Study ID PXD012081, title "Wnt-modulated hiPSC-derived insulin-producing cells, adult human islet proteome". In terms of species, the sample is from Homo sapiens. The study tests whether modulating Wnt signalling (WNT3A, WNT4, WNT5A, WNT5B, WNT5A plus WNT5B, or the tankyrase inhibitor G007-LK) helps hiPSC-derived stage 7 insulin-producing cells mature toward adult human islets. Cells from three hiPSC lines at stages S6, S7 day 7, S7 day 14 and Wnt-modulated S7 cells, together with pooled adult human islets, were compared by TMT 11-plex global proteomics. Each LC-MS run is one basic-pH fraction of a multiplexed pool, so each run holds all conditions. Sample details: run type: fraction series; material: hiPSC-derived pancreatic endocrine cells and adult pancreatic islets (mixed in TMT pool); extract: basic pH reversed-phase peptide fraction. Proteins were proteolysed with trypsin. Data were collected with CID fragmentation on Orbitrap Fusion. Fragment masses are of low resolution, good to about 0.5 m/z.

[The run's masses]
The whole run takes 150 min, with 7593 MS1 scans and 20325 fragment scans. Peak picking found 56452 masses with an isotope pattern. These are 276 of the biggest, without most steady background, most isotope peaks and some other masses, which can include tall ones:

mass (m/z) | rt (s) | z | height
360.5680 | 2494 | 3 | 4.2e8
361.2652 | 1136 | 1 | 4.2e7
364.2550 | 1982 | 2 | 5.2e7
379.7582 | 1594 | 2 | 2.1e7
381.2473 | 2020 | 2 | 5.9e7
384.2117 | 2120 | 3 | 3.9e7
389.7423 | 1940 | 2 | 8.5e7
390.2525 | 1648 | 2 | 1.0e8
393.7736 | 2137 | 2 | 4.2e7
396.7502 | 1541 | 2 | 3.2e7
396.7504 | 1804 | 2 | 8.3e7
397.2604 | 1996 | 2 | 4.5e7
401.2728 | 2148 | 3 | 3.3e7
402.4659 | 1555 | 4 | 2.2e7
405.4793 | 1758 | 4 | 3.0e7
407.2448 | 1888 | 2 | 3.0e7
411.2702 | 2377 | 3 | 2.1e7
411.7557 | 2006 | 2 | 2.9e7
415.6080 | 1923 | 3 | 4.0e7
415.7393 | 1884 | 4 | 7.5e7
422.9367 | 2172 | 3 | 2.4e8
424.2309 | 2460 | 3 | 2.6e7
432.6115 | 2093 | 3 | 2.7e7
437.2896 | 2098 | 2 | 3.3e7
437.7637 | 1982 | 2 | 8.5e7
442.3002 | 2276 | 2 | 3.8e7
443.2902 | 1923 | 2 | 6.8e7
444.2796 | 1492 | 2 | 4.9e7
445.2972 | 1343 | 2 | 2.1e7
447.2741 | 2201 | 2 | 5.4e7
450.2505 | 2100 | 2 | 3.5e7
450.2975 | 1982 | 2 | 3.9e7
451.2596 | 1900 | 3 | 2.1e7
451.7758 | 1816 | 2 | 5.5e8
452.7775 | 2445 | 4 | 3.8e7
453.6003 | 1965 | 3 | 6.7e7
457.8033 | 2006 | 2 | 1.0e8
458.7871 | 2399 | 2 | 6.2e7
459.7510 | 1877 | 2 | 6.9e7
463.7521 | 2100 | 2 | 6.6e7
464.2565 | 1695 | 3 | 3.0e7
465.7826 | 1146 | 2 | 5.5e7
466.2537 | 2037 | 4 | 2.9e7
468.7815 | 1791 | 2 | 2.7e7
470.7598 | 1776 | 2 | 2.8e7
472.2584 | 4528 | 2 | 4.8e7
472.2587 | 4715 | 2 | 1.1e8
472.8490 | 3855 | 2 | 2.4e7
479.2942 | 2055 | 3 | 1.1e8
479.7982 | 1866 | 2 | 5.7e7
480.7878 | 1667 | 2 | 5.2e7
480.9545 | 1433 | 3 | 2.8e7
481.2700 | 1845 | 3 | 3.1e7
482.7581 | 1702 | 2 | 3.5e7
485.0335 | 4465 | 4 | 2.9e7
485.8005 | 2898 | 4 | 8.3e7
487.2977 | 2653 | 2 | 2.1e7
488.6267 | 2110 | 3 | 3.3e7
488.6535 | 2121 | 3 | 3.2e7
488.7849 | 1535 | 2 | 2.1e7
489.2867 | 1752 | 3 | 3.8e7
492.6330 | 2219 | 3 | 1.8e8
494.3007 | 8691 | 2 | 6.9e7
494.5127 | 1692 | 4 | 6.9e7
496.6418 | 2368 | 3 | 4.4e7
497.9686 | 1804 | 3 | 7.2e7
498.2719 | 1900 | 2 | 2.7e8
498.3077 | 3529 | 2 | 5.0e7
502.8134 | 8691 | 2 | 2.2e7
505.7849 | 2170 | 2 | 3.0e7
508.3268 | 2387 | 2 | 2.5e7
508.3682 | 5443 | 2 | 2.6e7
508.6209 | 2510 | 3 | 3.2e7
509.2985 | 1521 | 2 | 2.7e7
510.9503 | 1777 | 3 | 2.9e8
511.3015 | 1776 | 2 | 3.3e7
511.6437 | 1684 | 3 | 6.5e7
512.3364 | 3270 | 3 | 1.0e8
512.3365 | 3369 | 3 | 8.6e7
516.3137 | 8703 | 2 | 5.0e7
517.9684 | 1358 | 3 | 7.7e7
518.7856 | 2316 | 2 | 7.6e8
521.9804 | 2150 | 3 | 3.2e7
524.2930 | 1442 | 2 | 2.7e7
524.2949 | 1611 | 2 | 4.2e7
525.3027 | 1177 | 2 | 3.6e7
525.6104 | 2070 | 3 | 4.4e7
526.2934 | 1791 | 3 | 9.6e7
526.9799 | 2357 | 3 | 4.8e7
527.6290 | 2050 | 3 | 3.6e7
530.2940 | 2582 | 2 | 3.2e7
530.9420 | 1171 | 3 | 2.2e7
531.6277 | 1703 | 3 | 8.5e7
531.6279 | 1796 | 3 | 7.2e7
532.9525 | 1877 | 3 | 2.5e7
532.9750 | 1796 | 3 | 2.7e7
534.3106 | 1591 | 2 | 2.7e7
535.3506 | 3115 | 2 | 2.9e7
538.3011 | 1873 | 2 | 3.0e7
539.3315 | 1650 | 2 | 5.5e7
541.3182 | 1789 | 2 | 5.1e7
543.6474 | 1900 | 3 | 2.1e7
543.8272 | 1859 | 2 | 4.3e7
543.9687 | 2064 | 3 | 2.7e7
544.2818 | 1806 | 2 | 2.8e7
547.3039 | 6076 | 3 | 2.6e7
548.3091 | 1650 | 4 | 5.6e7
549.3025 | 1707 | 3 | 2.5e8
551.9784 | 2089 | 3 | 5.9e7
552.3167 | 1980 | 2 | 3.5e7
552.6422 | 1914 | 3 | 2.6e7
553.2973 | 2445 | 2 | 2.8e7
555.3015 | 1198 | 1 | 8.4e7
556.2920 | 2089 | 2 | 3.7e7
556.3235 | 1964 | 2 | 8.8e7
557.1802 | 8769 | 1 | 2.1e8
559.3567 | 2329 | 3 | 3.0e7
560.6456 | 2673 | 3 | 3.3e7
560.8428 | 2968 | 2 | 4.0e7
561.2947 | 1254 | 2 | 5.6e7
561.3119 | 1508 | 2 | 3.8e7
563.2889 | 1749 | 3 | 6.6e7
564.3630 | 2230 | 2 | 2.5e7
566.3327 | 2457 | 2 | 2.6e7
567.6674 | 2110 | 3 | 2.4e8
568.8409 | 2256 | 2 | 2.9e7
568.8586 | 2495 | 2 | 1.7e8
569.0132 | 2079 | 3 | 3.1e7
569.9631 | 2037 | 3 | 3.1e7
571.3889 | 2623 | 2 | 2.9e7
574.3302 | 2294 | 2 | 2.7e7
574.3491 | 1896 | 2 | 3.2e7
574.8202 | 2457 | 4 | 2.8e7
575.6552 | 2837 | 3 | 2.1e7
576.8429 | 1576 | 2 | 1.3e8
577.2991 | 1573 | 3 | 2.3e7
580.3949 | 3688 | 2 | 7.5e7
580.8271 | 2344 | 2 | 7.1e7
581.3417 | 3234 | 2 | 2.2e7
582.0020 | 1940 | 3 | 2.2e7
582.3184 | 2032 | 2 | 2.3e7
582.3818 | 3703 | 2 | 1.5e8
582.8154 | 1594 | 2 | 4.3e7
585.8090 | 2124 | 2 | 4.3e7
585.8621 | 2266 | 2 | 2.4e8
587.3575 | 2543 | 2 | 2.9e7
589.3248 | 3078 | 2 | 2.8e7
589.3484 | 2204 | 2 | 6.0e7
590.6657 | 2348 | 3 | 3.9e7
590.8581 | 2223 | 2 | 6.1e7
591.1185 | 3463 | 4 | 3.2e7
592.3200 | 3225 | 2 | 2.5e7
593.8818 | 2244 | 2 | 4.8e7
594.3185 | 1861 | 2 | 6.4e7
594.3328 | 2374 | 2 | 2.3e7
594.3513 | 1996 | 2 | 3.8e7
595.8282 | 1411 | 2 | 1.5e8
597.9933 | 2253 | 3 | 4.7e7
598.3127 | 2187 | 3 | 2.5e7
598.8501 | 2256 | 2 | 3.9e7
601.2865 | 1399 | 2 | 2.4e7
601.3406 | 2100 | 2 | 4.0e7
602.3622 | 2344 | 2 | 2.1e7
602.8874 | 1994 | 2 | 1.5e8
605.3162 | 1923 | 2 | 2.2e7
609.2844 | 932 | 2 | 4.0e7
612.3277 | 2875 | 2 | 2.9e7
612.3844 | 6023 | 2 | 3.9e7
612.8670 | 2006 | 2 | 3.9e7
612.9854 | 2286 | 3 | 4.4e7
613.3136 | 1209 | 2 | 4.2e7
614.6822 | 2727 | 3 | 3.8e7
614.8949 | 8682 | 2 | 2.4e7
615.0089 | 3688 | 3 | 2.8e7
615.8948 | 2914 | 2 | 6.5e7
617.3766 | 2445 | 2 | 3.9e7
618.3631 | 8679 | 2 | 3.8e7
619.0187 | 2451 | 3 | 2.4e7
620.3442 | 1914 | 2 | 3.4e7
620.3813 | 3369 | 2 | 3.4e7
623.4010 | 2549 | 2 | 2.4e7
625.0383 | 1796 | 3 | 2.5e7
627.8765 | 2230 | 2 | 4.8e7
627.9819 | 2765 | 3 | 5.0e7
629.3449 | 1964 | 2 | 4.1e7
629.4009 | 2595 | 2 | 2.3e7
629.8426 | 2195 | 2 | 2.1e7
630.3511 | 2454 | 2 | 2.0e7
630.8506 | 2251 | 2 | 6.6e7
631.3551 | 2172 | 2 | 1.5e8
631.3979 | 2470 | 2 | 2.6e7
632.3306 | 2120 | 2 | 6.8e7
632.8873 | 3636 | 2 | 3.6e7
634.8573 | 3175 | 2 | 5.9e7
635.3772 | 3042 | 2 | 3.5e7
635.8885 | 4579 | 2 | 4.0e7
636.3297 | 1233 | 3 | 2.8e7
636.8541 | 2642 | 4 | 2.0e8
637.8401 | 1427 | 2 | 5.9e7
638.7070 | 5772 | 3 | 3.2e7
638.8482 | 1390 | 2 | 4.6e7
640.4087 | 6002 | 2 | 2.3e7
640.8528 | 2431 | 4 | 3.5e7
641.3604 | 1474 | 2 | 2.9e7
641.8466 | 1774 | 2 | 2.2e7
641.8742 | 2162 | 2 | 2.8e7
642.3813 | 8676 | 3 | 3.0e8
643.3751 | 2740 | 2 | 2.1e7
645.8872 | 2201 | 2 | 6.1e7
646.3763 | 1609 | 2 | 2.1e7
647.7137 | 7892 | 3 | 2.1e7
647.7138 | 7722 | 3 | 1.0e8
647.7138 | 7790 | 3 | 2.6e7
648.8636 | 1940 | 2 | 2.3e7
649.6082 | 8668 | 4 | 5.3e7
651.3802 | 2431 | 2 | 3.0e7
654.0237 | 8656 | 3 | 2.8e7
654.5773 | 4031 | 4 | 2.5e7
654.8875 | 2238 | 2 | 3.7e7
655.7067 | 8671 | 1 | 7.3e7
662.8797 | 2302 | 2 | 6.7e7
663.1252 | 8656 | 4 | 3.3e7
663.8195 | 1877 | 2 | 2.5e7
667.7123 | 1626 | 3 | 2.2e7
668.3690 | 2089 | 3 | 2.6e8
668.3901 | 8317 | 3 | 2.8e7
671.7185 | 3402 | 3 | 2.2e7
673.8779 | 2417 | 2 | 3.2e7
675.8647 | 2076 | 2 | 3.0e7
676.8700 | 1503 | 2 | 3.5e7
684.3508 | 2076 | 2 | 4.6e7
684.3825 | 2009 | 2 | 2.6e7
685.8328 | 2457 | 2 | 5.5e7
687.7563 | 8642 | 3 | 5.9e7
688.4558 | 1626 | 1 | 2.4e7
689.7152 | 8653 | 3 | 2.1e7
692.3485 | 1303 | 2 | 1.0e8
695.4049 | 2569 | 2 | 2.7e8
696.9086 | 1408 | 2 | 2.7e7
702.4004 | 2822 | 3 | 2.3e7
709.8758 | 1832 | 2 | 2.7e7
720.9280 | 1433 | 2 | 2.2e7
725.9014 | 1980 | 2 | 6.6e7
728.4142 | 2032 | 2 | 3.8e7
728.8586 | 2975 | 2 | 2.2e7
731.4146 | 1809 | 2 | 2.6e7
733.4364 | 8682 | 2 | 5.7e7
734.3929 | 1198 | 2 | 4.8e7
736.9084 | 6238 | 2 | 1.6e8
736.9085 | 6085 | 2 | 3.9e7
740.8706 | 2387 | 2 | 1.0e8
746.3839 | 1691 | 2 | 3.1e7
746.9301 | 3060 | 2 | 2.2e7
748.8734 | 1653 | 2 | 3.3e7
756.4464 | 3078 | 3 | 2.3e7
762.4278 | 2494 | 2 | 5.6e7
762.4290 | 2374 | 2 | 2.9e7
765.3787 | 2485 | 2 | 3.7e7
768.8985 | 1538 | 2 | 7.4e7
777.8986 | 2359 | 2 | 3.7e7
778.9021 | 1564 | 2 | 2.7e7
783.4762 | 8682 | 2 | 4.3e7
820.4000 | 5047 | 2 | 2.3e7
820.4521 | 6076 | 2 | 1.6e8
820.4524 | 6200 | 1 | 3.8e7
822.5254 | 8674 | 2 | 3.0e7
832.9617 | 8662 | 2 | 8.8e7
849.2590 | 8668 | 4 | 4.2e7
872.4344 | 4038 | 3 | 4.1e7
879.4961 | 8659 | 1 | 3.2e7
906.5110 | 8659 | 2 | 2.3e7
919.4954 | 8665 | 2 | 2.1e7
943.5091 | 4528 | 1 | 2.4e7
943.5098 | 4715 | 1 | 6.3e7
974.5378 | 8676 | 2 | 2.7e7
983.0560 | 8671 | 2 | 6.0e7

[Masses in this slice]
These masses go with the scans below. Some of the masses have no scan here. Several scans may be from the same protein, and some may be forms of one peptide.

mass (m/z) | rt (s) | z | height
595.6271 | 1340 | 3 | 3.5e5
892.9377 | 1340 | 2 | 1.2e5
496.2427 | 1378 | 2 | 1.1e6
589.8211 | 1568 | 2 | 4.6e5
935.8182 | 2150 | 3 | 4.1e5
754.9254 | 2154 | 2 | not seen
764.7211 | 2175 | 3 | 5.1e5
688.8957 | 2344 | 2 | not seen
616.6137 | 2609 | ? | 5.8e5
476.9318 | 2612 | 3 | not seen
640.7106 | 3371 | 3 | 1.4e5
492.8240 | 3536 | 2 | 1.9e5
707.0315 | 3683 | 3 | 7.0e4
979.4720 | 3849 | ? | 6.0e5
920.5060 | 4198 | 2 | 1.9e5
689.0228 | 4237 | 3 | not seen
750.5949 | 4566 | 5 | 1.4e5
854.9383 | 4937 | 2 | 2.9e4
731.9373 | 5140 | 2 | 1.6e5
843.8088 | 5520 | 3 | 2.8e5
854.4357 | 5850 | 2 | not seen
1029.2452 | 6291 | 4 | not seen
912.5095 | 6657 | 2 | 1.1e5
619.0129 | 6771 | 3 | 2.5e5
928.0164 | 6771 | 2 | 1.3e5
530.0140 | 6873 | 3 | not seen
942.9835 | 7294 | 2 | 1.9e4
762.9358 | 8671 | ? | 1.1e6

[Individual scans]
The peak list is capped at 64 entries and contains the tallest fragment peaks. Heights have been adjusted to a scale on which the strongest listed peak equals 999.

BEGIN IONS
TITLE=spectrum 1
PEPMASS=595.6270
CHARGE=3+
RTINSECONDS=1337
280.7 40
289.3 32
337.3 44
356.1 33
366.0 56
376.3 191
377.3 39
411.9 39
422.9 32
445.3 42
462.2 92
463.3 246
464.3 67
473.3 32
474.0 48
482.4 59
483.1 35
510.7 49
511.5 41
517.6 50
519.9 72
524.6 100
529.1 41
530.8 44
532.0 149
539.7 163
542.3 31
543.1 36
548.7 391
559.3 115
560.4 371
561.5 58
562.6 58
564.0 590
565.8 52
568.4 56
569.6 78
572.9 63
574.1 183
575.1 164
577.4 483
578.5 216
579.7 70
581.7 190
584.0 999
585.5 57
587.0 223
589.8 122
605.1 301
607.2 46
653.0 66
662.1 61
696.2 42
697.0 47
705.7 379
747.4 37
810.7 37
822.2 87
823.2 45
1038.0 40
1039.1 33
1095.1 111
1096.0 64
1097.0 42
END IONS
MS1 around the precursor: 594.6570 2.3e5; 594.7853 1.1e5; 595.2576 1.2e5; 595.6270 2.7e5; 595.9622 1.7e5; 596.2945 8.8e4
Matched peaks:
mz,ion
376.3,y1 +K[TMT6plex]
463.3,y2 +S
577.4,y3 +N
747.4,y5 +GL
482.4,y7²⁺ +TD
607.2,b3 +[TMT6plex]-GC[Carbamidomethyl]C[Carbamidomethyl]
822.2,b5 +SQ
462.2,b6²⁺ +T
548.7,b8²⁺ +DG
605.1,b9²⁺ +L
705.7,b11²⁺ +NS
445.3,y2-H2O
559.3,y3-H2O
560.4,y3-NH3
539.7,b8-H2O²⁺ or b8-NH3²⁺
377.3,y1 M+1
464.3,y2 M+1
561.5,y3-NH3 M+1
578.5,y3 M+1
823.2,b5 M+1
Possible identities:
1. [TMT6plex]-GC[Carbamidomethyl]C[Carbamidomethyl]SQTDGLNSK[TMT6plex]: 0.99
Source protein: Serine-protein kinase ATM (ATM, Q13315)

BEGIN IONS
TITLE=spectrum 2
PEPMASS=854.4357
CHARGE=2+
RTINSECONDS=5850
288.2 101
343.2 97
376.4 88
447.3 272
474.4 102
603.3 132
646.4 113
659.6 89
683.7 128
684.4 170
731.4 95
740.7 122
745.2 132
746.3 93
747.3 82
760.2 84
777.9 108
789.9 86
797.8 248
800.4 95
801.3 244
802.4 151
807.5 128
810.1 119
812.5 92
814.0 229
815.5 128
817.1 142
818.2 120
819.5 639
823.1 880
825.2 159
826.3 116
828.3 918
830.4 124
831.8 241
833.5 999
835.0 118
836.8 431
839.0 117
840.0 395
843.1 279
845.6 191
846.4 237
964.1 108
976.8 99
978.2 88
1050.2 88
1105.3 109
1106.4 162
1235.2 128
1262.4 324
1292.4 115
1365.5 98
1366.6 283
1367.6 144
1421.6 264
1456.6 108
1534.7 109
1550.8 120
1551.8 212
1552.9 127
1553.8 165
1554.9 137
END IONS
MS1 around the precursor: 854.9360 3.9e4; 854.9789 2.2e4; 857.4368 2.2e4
Matched peaks:
mz,ion
288.2,y2 +LR
659.6,y5 +LEE
1365.5,y11
343.2,b1 +[TMT6plex]-L
474.4,b2 +M
603.3,b3 +E
731.4,b4 +Q
800.4,y7-NH3
845.6,precursor-H2O²⁺
Possible identities:
1. [TMT6plex]-LMEQC[Carbamidomethyl]ASLEELR: 0.90
Source protein: Protein adenylyltransferase SelO, mitochondrial (SELENOO, Q9BVL4)

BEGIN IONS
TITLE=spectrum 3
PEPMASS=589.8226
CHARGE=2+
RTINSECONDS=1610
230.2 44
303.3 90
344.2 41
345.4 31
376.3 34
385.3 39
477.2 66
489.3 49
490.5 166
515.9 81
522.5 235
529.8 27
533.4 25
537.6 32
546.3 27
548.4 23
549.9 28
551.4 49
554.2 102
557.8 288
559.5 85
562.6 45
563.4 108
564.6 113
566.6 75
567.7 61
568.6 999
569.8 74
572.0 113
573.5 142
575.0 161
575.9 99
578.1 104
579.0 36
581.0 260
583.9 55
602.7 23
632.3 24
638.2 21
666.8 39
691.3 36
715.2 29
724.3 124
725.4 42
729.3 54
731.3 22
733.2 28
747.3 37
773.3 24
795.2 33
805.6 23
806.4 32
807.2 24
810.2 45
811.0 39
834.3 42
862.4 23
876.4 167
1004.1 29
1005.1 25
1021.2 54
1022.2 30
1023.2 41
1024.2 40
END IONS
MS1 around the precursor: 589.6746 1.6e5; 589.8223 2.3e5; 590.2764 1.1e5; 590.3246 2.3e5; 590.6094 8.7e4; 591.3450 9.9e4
Matched peaks:
mz,ion
303.3,y2 +QR
834.3,y7
533.4,b3 +[TMT6plex]-DTS
729.3,b5 +PV
876.4,b6 +F
581.0,precursor-H2O²⁺
Possible identities:
1. [TMT6plex]-DTSPVFQR: 0.90
Source protein: Midasin (MDN1, Q9NU22)

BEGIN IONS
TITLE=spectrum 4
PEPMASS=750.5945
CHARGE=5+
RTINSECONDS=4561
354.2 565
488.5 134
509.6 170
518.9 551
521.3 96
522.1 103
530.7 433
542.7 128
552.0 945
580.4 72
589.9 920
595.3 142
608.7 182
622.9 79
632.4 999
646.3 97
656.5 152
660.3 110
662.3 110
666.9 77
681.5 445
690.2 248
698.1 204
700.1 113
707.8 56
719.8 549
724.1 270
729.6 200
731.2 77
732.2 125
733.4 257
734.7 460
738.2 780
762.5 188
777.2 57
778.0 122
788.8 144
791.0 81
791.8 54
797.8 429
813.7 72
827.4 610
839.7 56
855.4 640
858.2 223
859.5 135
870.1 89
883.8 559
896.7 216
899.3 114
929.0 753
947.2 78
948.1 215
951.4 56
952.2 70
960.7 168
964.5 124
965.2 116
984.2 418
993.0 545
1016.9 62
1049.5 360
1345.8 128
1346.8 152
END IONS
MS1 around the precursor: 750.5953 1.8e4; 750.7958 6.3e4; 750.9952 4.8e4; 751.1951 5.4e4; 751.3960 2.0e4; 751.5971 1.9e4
Matched peaks:
mz,ion
646.3,y5
858.2,y7 +PD
690.2,y9²⁺ +YK[TMT6plex]
733.4,y10²⁺ +S
797.8,y11²⁺ +Q
993.0,y14²⁺ +QM[Oxidation]D
662.3,y14³⁺
1345.8,y20²⁺
530.7,b3²⁺ +[TMT6plex]-K[TMT6plex]K[TMT6plex]N[Deamidated]
827.4,b8²⁺
883.8,b9²⁺ +L
681.5,b11³⁺ +QM[Oxidation]
762.5,b13³⁺ +DQ
Possible identities:
1. [TMT6plex]-K[TMT6plex]K[TMT6plex]N[Deamidated]GNYC[Carbamidomethyl]VLQM[Oxidation]DQSYK[TMT6plex]PDENEVR: 0.35
2. [TMT6plex]-K[TMT6plex]K[TMT6plex]NGNYC[Carbamidomethyl]VLQM[Oxidation]DQ[Deamidated]SYK[TMT6plex]PDENEVR: 0.30
3. [TMT6plex]-K[TMT6plex]K[TMT6plex]NGNYC[Carbamidomethyl]VLQM[Oxidation]DQSYK[TMT6plex]PDEN[Deamidated]EVR: 0.25
Source protein: Bifunctional purine biosynthesis protein ATIC (ATIC, P31939)

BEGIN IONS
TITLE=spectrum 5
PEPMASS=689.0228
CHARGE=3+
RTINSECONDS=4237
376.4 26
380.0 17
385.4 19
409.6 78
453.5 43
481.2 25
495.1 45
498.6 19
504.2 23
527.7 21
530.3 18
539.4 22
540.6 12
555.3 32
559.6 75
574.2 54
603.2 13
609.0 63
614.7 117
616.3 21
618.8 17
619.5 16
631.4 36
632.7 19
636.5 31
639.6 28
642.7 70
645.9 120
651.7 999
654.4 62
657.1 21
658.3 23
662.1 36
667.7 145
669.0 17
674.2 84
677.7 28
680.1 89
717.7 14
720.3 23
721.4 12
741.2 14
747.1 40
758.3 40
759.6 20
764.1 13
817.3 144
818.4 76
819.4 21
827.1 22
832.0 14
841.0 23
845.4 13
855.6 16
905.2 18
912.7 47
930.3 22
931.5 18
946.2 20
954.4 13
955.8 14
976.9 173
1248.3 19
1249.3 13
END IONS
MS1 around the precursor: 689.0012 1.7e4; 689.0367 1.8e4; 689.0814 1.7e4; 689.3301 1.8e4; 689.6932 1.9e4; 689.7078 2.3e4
Matched peaks: no assignments
Possible identities: no reliable match

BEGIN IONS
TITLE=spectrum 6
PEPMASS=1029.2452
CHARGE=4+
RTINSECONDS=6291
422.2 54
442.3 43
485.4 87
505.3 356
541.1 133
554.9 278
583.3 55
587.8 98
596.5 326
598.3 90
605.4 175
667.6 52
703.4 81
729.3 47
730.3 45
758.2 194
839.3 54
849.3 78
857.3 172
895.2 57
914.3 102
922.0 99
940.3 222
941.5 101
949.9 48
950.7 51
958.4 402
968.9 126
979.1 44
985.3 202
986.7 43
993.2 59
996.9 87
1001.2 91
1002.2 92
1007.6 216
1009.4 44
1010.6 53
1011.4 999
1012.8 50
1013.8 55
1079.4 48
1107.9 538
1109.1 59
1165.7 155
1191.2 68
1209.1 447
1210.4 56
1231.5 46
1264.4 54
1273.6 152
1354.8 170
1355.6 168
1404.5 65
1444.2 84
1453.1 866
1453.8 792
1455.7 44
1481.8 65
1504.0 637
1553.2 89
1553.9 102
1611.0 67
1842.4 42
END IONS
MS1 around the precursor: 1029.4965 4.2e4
Matched peaks:
mz,ion
422.2,y3 +SC[Carbamidomethyl]R
922.0,y13²⁺
1107.9,y17²⁺
1165.7,y18²⁺ +N[Deamidated]
1209.1,y19²⁺ +S
1273.6,y20²⁺ +E
1453.1,y23²⁺ +PVY
1504.0,y24²⁺ +T
1553.2,y25²⁺ +V
485.4,b3 +[TMT6plex]-AIA
598.3,b4 +L
1009.4,b7 +C[Carbamidomethyl]HN
505.3,b7²⁺
554.9,b8²⁺ +V
605.4,b9²⁺ +T
703.4,b11²⁺ +PV
950.7,b15²⁺
979.1,b16²⁺ +G
940.3,y7-NH3
1444.2,y23-H2O²⁺
996.9,y24-H2O³⁺
758.2,b5 or y10²⁺
Possible identities:
1. [TMT6plex]-AIALC[Carbamidomethyl]HNVTPVYESN[Deamidated]GVTDQAEAEK[TMT6plex]QYEDSC[Carbamidomethyl]R: 0.95
Source protein: Probable phospholipid-transporting ATPase IIA (ATP9A, O75110)

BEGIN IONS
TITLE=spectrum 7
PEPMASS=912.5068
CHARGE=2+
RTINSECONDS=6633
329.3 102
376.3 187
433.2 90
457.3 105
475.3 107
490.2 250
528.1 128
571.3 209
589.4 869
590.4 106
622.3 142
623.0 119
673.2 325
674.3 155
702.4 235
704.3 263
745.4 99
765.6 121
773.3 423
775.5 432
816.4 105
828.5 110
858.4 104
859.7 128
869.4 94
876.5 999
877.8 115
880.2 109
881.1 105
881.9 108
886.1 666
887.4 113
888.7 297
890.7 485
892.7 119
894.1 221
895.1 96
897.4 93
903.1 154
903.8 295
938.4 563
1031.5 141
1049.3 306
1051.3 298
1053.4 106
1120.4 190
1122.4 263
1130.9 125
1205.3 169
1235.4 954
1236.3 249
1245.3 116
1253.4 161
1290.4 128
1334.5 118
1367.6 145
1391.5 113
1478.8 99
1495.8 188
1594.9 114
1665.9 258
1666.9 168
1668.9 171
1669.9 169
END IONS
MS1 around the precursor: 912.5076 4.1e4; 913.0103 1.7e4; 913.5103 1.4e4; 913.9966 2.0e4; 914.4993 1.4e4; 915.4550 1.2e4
Matched peaks:
mz,ion
376.3,y1 +K[TMT6plex]
433.2,y2 +G
490.2,y3 +G
589.4,y4 +V
704.3,y5 +D
775.5,y6 +A
938.4,y7 +Y
1051.3,y8 +L
1122.4,y9 +A
1253.4,y10 +M
1367.6,y11 +N
1495.8,y12 +Q
329.3,b1 +[TMT6plex]-V
457.3,b2 +Q
702.4,b4 +NM
773.3,b5 +A
1049.3,b7 +LY
1120.4,b8 +A
1235.4,b9 +D
1334.5,b10 +V
1391.5,b11 +G
869.4,b6-NH3
1031.5,b7-H2O
745.4,a5
571.3,b3 or y4-H2O
590.4,y4 M+1
1236.3,b9 M+1
Possible identities:
1. [TMT6plex]-VQNMALYADVGGK[TMT6plex]: 0.99
Source protein: Translocon-associated protein subunit delta (SSR4, P51571)

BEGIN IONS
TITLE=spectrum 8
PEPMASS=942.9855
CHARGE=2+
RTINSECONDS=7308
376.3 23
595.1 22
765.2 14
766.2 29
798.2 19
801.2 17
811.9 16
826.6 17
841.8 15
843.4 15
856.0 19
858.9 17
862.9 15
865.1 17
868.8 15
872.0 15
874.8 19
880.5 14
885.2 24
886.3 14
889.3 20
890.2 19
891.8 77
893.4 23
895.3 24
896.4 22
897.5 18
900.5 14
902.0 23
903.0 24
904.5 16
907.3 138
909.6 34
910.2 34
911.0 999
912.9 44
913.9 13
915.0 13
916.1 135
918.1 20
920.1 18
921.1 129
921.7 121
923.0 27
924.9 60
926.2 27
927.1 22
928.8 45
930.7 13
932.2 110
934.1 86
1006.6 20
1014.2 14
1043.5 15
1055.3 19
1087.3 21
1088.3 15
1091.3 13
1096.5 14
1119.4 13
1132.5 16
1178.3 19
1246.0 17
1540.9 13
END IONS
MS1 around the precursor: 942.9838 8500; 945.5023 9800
Matched peaks:
mz,ion
766.2,y6
895.3,y7 +E
934.1,precursor-H2O²⁺
Possible identities:
1. [TMT6plex]-DSQM[Oxidation]ALVESLEYVR: 0.90
Source protein: Midasin (MDN1, Q9NU22)

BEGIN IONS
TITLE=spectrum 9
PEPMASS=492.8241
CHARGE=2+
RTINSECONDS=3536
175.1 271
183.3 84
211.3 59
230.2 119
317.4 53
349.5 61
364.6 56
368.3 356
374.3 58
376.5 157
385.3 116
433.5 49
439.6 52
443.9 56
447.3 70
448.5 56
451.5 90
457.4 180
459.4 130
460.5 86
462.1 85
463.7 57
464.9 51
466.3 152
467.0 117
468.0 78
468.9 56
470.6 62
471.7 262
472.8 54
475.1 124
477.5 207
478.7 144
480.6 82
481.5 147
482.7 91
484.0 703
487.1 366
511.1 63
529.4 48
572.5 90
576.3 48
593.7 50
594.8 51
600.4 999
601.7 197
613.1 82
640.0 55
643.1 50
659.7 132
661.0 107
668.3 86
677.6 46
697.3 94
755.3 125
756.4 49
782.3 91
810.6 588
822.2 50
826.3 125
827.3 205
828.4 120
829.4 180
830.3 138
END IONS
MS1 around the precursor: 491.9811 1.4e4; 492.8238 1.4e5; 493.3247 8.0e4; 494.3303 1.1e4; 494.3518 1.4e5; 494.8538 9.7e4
Matched peaks:
mz,ion
175.1,y1 +R
385.3,y3 +PI
668.3,y6 +GLI
317.4,b1 +[TMT6plex]-S
374.3,b2 +G
487.1,b3 +L
600.4,b4 +I
697.3,b5 +P
810.6,b6 +I
459.4,a3
484.0,precursor-H2O²⁺
Possible identities:
1. [TMT6plex]-SGLIPIR: 0.95
Source protein: S1 RNA-binding domain-containing protein 1 (SRBD1, Q8N5C6)

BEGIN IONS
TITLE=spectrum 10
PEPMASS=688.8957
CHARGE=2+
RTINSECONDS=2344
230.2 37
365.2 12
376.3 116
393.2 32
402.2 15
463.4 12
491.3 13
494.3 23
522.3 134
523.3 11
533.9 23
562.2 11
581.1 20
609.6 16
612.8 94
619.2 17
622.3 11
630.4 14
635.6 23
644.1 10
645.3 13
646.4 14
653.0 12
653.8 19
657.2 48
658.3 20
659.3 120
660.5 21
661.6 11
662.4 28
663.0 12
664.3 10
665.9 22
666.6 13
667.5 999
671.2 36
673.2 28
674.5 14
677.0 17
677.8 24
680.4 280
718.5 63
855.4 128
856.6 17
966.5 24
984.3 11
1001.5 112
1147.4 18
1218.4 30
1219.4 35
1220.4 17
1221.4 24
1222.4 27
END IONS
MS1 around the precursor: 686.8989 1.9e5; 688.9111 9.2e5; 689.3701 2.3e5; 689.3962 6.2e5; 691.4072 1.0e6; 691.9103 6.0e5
Matched peaks:
mz,ion
376.3,y1 +K[TMT6plex]
659.3,y4 +PAD
855.4,y6 +PV
393.2,b1 +[TMT6plex]-Y
522.3,b2 +E
718.5,b4 +PV
1001.5,b7 +PAD
966.5,y7-H2O
494.3,a2
523.3,b2 M+1
856.6,y6 M+1
Possible identities:
1. [TMT6plex]-YEPVPADK[TMT6plex]: 0.99
Source protein: Shiftless antiviral inhibitor of ribosomal frameshifting protein (SHFL, Q9NUL5)

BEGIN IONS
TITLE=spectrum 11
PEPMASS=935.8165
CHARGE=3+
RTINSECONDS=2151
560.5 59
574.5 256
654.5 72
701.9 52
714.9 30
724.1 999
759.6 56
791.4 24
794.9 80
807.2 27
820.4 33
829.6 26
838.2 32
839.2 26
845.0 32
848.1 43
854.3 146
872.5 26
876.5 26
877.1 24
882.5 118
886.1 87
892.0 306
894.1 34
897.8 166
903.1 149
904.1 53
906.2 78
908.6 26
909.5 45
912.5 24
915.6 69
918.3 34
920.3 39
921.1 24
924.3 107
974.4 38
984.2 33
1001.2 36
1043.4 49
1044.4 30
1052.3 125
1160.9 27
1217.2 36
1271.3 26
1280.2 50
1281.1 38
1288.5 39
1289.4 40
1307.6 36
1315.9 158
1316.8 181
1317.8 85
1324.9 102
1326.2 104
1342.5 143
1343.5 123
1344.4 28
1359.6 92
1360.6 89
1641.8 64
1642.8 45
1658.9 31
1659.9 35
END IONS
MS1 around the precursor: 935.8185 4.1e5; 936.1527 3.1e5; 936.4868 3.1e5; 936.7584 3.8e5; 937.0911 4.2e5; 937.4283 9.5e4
Matched peaks:
mz,ion
1288.5,y13
1359.6,y14 +A
574.5,b9²⁺
724.1,b12²⁺ +PSD
759.6,b13²⁺ +A
794.9,b14²⁺ +A
903.1,b16²⁺ +SE
1052.3,b19²⁺ +AAR
854.3,b24³⁺
892.0,b25³⁺ +L
912.5,y9-H2O
1360.6,y14 M+1
Possible identities:
1. [TMT6plex]-GSSGGSGAK[TMT6plex]PSDAASEAARPATSTLN: 0.90
Source protein: Eukaryotic translation initiation factor 4 gamma 1 (EIF4G1, Q04637)

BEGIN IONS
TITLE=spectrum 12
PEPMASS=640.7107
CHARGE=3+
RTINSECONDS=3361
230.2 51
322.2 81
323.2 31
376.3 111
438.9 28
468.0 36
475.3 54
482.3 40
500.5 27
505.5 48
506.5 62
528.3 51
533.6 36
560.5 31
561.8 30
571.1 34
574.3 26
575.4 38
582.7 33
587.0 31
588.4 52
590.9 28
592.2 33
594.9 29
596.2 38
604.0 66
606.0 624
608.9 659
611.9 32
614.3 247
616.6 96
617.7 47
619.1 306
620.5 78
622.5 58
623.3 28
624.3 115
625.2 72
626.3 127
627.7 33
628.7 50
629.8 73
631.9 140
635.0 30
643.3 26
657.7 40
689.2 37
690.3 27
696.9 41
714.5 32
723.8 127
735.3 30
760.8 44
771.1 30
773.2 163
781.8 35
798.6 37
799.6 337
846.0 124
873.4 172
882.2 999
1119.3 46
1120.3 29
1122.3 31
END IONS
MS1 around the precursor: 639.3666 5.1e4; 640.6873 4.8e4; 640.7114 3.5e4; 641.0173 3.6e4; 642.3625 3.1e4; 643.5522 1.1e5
Matched peaks:
mz,ion
376.3,y1 +K[TMT6plex]
606.0,y3 +TE
575.4,y5²⁺ +WK[TMT6plex]
604.0,y6²⁺ +G
696.9,y8²⁺ +DA
528.3,b3 +[TMT6plex]-GLQ
643.3,b4 +D
322.2,b4²⁺
714.5,b5 +A
773.2,b10²⁺
588.4,y3-H2O
626.3,b4-NH3
Possible identities:
1. [TMT6plex]-GLQDAGWK[TMT6plex]TEK[TMT6plex]: 0.99
Source protein: RUS family member 1 (RUSF1, Q96GQ5)

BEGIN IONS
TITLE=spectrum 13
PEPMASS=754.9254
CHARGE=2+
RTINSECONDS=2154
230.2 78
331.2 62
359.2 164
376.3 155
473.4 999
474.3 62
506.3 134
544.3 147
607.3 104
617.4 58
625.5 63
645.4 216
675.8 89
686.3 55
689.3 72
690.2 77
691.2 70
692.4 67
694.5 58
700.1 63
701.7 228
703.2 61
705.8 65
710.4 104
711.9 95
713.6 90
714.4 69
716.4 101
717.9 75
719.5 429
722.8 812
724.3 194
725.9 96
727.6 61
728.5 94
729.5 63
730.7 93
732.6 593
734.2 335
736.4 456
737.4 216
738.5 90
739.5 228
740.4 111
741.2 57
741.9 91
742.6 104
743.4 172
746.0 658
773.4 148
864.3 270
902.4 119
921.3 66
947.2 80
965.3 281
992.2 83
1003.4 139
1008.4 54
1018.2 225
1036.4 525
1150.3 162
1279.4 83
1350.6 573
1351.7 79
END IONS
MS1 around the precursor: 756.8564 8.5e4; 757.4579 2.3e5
Matched peaks:
mz,ion
376.3,y1 +K[TMT6plex]
473.4,y2 +P
544.3,y3 +A
645.4,y4 +T
773.4,y5 +Q
902.4,y6 +E
1003.4,y7 +T
359.2,b1 +[TMT6plex]-E
506.3,b2 +F
607.3,b3 +T
736.4,b4 +E
864.3,b5 +Q
965.3,b6 +T
1036.4,b7 +A
331.2,a1
1008.4,a7
746.0,precursor-H2O²⁺
474.3,y2 M+1
737.4,b4 M+1
Possible identities:
1. [TMT6plex]-EFTEQTAPK[TMT6plex]: 0.99
Source protein: Protein disulfide-isomerase (P4HB, P07237)

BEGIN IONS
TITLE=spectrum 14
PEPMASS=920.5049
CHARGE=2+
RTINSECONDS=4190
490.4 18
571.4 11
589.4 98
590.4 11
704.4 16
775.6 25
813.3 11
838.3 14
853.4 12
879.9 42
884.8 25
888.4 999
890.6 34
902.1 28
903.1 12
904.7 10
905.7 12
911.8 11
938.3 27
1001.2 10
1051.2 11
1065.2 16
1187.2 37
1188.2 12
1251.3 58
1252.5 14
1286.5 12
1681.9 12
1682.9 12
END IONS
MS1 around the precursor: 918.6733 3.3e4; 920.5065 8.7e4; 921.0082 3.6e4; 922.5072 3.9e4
Matched peaks:
mz,ion
589.4,y4
938.3,y7 +YAD
902.1,b6
590.4,y4 M+1
903.1,b6 M+1
Possible identities:
1. [TMT6plex]-VQNM[Oxidation]ALYADVGGK[TMT6plex]: 0.99
Source protein: Translocon-associated protein subunit delta (SSR4, P51571)

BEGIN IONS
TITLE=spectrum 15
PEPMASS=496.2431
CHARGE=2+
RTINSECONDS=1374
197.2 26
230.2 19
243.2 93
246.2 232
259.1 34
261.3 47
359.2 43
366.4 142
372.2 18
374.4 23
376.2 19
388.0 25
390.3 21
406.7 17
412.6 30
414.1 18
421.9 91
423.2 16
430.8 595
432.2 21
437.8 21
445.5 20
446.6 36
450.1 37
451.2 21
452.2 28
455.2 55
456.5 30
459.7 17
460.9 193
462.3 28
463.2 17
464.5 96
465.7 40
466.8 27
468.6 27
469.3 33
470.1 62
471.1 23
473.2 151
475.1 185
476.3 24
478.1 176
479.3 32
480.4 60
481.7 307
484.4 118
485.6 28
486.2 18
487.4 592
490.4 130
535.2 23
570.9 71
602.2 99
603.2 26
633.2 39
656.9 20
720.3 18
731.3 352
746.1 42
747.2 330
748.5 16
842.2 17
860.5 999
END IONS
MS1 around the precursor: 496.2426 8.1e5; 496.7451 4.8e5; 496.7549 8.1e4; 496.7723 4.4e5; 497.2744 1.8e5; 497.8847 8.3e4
Matched peaks:
mz,ion
261.3,y2 +EI
390.3,y3 +E
633.2,y6 +AGD
359.2,b1 +[TMT6plex]-E
602.2,b4 +AGD
731.3,b5 +E
860.5,b6 +E
243.2,y2-H2O
469.3,b3-H2O
603.2,b4 M+1
Possible identities:
1. [TMT6plex]-EAGDEEI: 0.50
2. [TMT6plex]-EAGDEEL: 0.50
Source protein: Phosphatidylinositol 4-kinase type 2-beta (PI4K2B, Q8TCG2) (or a close relative)

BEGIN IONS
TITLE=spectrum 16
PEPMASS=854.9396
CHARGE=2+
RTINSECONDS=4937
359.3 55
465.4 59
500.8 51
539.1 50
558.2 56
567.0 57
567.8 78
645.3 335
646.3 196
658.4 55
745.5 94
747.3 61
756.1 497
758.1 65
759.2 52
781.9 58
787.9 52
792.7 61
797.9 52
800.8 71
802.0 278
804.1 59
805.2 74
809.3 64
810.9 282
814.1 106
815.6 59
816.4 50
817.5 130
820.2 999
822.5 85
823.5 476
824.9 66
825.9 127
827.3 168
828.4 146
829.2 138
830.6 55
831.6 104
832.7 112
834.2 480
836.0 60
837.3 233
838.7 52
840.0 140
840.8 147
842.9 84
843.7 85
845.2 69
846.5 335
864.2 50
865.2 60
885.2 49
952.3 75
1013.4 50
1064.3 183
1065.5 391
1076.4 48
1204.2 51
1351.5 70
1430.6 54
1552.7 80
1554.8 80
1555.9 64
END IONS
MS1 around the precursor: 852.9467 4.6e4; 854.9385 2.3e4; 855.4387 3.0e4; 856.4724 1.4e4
Matched peaks:
mz,ion
1064.3,y10
359.3,b1 +[TMT6plex]-E
645.3,b4 +NGD
827.3,b6-H2O
817.5,a6
Possible identities:
1. [TMT6plex]-ENGDLSPFSGTSLR: 0.90
Source protein: 1-phosphatidylinositol 4,5-bisphosphate phosphodiesterase gamma-1 (PLCG1, P19174)

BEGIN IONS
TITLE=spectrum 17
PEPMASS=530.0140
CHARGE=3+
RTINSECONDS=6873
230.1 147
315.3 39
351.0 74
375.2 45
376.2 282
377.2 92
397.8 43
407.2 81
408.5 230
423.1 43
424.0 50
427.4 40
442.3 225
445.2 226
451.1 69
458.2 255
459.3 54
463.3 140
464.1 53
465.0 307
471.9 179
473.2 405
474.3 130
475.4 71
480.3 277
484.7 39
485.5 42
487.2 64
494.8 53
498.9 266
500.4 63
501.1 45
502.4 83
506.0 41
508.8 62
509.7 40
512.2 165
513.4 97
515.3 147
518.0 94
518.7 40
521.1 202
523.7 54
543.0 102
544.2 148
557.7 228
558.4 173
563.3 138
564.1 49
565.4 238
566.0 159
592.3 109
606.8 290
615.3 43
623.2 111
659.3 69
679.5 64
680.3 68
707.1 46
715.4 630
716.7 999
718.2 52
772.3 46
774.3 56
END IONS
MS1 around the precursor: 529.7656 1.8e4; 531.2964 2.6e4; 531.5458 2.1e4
Matched peaks:
mz,ion
376.2,y1 +K[TMT6plex]
473.2,y2 +P
659.3,y3 +W
772.3,y4 +I
565.4,y5²⁺ +K[TMT6plex]
623.2,y6²⁺ +D
458.2,b2 +[TMT6plex]-LD
408.5,b3²⁺ +K[TMT6plex]
465.0,b4²⁺ +I
557.7,b5²⁺ +W
606.8,b6²⁺ +P
377.2,y1 M+1
459.3,b2 M+1
474.3,y2 M+1
Possible identities:
1. [TMT6plex]-LDK[TMT6plex]IWPK[TMT6plex] selected as M+1: 0.85
Source protein: Plasma membrane calcium-transporting ATPase 4 (ATP2B4, P23634) (or a close relative)

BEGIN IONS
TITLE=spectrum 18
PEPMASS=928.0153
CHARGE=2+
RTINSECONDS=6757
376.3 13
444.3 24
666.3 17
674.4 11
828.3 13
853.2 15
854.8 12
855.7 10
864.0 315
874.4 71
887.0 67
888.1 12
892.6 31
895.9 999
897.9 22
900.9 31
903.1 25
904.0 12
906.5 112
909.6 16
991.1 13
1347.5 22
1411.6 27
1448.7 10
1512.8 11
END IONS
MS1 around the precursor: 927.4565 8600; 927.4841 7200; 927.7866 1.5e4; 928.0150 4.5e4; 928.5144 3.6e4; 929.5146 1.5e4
Matched peaks:
mz,ion
376.3,y1 +K[TMT6plex]
892.6,y5
1411.6,y9
444.3,b2 +[TMT6plex]-LT
874.4,y5-H2O
Possible identities:
1. [TMT6plex]-LTPQM[Oxidation]FQQLM[Oxidation]K[TMT6plex]: 0.90
Source protein: Eukaryotic translation initiation factor 4 gamma 1 (EIF4G1, Q04637)

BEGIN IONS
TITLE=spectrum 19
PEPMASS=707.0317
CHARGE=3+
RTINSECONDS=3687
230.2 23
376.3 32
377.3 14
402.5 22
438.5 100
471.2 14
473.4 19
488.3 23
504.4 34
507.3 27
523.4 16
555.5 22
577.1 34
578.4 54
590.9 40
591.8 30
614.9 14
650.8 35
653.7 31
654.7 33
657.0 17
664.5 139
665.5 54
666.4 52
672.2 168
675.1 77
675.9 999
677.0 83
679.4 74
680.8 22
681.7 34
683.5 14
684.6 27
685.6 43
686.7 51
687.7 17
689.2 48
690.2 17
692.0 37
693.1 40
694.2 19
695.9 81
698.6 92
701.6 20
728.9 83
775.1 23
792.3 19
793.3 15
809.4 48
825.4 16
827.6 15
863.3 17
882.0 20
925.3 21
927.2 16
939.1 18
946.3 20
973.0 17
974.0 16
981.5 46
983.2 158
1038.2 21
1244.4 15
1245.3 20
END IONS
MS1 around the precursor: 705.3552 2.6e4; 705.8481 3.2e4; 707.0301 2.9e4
Matched peaks:
mz,ion
376.3,y1 +K[TMT6plex]
504.4,y2 +Q
438.5,b5²⁺
555.5,b7²⁺ +FS
590.9,b8²⁺ +A
672.2,y9-NH3²⁺
664.5,y3 or b9²⁺
Possible identities:
1. [TMT6plex]-YRPNDFSAFQC[Carbamidomethyl]QK[TMT6plex]: 0.99
Source protein: Serine-protein kinase ATM (ATM, Q13315)

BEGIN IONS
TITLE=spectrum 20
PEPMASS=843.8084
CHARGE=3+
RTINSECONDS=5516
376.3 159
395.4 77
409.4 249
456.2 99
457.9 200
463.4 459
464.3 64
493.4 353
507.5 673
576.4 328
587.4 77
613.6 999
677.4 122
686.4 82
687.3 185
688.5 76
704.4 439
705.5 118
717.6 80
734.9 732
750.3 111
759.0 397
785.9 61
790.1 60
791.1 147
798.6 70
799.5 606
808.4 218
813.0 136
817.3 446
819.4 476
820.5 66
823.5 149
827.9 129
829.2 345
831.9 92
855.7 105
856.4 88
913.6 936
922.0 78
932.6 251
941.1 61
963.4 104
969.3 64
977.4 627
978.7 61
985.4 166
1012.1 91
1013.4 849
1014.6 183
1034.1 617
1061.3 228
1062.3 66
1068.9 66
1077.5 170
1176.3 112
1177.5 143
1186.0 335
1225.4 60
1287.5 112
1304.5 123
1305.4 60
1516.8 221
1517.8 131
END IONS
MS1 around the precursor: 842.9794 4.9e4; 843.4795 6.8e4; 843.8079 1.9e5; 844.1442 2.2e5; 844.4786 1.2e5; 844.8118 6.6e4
Matched peaks:
mz,ion
376.3,y1 +K[TMT6plex]
463.4,y2 +S
576.4,y3 +L
704.4,y4 +Q
819.4,y5 +D
932.6,y6 +L
1061.3,y7 +E
1176.3,y8 +D
1304.5,y9 +Q
1516.8,y11 +PD
759.0,y11²⁺
808.4,y12²⁺ +V
922.0,y14²⁺ +EP
587.4,b1 +[TMT6plex]-K[TMT6plex]
817.3,b3 +TE
409.4,b3²⁺
457.9,b4²⁺ +P
1013.4,b5 +V
507.5,b5²⁺
1225.4,b7 +PD
613.6,b7²⁺
677.4,b8²⁺ +Q
734.9,b9²⁺ +D
799.5,b10²⁺ +E
855.7,b11²⁺ +L
913.6,b12²⁺ +D
977.4,b13²⁺ +Q
1034.1,b14²⁺ +L
1077.5,b15²⁺ +S
686.4,y4-H2O
687.3,y4-NH3
750.3,y11-NH3²⁺ or y11-H2O²⁺
464.3,y2 M+1
705.5,y4 M+1
820.5,y5 M+1
1014.6,b5 M+1
1062.3,y7 M+1
1305.4,y9 M+1
1517.8,y11 M+1
Possible identities:
1. [TMT6plex]-K[TMT6plex]TEPVPDQDELDQLSK[TMT6plex]: 0.99
Source protein: Carboxypeptidase A1 (CPA1, P15085)

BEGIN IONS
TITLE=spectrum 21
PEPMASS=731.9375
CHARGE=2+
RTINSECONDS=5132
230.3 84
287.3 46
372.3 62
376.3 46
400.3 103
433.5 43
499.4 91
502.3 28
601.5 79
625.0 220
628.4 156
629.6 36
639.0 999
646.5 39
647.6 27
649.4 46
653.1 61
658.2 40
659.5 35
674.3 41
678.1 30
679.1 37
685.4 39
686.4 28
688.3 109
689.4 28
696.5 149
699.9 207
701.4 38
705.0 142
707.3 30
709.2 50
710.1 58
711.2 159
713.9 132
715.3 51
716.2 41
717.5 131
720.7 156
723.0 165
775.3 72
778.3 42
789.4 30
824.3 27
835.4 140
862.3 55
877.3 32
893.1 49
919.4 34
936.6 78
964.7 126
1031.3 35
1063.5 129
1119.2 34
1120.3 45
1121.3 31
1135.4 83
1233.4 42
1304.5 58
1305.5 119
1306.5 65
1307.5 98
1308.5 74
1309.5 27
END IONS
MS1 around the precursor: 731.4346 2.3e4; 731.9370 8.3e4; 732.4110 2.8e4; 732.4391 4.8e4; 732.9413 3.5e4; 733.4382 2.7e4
Matched peaks:
mz,ion
376.3,y1 +K[TMT6plex]
964.7,y7
499.4,b2 +[TMT6plex]-LR
789.4,y5-NH3
696.5,b5-H2O
723.0,precursor-H2O²⁺
Possible identities:
1. [TMT6plex]-LRSAGRC[Carbamidomethyl]GK[TMT6plex]: 0.65
Source protein: Isoform 5 of Neurotrophic factor BDNF precursor form (BDNF, P23560-5), if the peptide is right

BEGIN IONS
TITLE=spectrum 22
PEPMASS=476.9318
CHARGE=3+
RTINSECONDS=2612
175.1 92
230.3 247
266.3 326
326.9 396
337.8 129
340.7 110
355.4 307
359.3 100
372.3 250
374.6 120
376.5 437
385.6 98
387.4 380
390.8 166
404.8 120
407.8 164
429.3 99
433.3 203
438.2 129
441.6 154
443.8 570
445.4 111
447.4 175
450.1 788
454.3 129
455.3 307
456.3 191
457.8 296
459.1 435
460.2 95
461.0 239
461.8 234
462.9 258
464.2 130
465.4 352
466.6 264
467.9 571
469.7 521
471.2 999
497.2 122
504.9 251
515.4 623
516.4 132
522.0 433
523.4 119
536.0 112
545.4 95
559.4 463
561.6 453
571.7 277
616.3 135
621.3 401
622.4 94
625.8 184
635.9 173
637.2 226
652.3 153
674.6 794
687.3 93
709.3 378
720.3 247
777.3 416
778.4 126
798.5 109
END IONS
Matched peaks:
mz,ion
175.1,y1 +R
387.4,y3 +VL
515.4,y4 +Q
652.3,y5 +H
326.9,y5²⁺
709.3,y6 +G
355.4,y6²⁺
404.8,y7²⁺ +V
536.0,y9²⁺ +DF
359.3,b1 +[TMT6plex]-E
621.3,b3 +DF
720.3,b4 +V
777.3,b5 +G
457.8,b6²⁺ +H
522.0,b7²⁺ +Q
571.7,b8²⁺ +V
471.2,precursor-H2O³⁺
516.4,y4 M+1
622.4,b3 M+1
778.4,b5 M+1
Possible identities:
1. [TMT6plex]-EDFVGHQVLR: 0.99
Source protein: Carboxypeptidase A1 (CPA1, P15085)

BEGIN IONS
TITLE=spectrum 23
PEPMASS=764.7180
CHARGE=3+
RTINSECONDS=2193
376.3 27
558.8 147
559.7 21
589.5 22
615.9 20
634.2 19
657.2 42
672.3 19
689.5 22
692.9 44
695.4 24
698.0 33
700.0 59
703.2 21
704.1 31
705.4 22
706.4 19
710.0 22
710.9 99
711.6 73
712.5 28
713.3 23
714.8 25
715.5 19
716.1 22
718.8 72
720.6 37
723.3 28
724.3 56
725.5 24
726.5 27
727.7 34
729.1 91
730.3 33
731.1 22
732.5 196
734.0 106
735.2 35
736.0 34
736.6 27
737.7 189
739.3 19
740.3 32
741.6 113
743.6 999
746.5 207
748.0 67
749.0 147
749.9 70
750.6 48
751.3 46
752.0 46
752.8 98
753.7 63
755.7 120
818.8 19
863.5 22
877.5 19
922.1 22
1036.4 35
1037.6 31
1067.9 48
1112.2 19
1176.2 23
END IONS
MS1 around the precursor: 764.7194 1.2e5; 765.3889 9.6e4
Matched peaks:
mz,ion
376.3,y1 +K[TMT6plex]
558.8,b6²⁺
615.9,b7²⁺ +N
689.5,b8²⁺ +M[Oxidation]
Possible identities:
1. [TMT6plex]-DELK[TMT6plex]GDNM[Oxidation]YSC[Carbamidomethyl]EK[TMT6plex]: 0.85
Source protein: Ubiquitin carboxyl-terminal hydrolase 33 (USP33, Q8TEY7)

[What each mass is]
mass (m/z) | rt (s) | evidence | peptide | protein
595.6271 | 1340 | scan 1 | [TMT6plex]-GC[Carbamidomethyl]C[Carbamidomethyl]SQTDGLNSK[TMT6plex] | ATM
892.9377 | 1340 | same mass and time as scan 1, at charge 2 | [TMT6plex]-GC[Carbamidomethyl]C[Carbamidomethyl]SQTDGLNSK[TMT6plex] | ATM
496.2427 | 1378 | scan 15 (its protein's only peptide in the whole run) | [TMT6plex]-EAGDEEI (I or L uncertain) | PI4K2B (or a close relative) (rests on one peptide)
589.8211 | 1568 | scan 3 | [TMT6plex]-DTSPVFQR | MDN1
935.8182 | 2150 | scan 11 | [TMT6plex]-GSSGGSGAK[TMT6plex]PSDAASEAARPATSTLN | EIF4G1
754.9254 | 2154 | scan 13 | [TMT6plex]-EFTEQTAPK[TMT6plex] | P4HB
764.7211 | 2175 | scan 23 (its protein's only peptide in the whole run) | [TMT6plex]-DELK[TMT6plex]GDNM[Oxidation]YSC[Carbamidomethyl]EK[TMT6plex] | USP33 (rests on one peptide)
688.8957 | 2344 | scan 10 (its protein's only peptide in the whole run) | [TMT6plex]-YEPVPADK[TMT6plex] | SHFL (rests on one peptide)
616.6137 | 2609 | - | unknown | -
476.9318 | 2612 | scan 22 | [TMT6plex]-EDFVGHQVLR | CPA1
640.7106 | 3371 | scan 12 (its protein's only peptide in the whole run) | [TMT6plex]-GLQDAGWK[TMT6plex]TEK[TMT6plex] | RUSF1 (rests on one peptide)
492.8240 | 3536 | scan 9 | [TMT6plex]-SGLIPIR | SRBD1
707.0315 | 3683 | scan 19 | [TMT6plex]-YRPNDFSAFQC[Carbamidomethyl]QK[TMT6plex] | ATM
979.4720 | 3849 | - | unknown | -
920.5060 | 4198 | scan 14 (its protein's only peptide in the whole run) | [TMT6plex]-VQNM[Oxidation]ALYADVGGK[TMT6plex] | SSR4 (rests on one peptide)
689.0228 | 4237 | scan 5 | unknown | -
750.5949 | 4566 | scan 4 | [TMT6plex]-K[TMT6plex]K[TMT6plex]N[Deamidated]GNYC[Carbamidomethyl]VLQM[Oxidation]DQSYK[TMT6plex]PDENEVR (site uncertain) | ATIC
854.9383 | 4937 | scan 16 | [TMT6plex]-ENGDLSPFSGTSLR | PLCG1
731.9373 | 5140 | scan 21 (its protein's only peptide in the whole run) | [TMT6plex]-LRSAGRC[Carbamidomethyl]GK[TMT6plex] (uncertain) | BDNF, if the peptide is right (rests on one peptide)
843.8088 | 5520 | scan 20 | [TMT6plex]-K[TMT6plex]TEPVPDQDELDQLSK[TMT6plex] | CPA1
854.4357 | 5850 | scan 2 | [TMT6plex]-LMEQC[Carbamidomethyl]ASLEELR | SELENOO
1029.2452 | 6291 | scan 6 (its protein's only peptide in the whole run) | [TMT6plex]-AIALC[Carbamidomethyl]HNVTPVYESN[Deamidated]GVTDQAEAEK[TMT6plex]QYEDSC[Carbamidomethyl]R | ATP9A (rests on one peptide)
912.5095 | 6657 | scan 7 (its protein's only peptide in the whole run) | [TMT6plex]-VQNMALYADVGGK[TMT6plex] | SSR4 (rests on one peptide)
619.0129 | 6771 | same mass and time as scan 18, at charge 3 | [TMT6plex]-LTPQM[Oxidation]FQQLM[Oxidation]K[TMT6plex] | EIF4G1
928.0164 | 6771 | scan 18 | [TMT6plex]-LTPQM[Oxidation]FQQLM[Oxidation]K[TMT6plex] | EIF4G1
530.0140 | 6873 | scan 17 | [TMT6plex]-LDK[TMT6plex]IWPK[TMT6plex] selected as M+1 | ATP2B4 (or a close relative)
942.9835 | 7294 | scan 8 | [TMT6plex]-DSQM[Oxidation]ALVESLEYVR | MDN1
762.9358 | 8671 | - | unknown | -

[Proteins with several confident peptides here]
- Scans 1 and 19: 2 peptides of Serine-protein kinase ATM (ATM, Q13315). These scans cover residues 197-208 and 2791-2803 of its 3056 residues.
- Scans 3 and 8: 2 peptides of Midasin (MDN1, Q9NU22). These scans cover residues 118-125 and 4454-4467 of its 5596 residues.
- Scans 11 and 18: 2 peptides of Eukaryotic translation initiation factor 4 gamma 1 (EIF4G1, Q04637). These scans cover residues 771-781 and 1096-1121 of its 1599 residues.
- Scans 20 and 22: 2 peptides of Carboxypeptidase A1 (CPA1, P15085). These scans cover residues 18-27 and 319-334 of its 419 residues.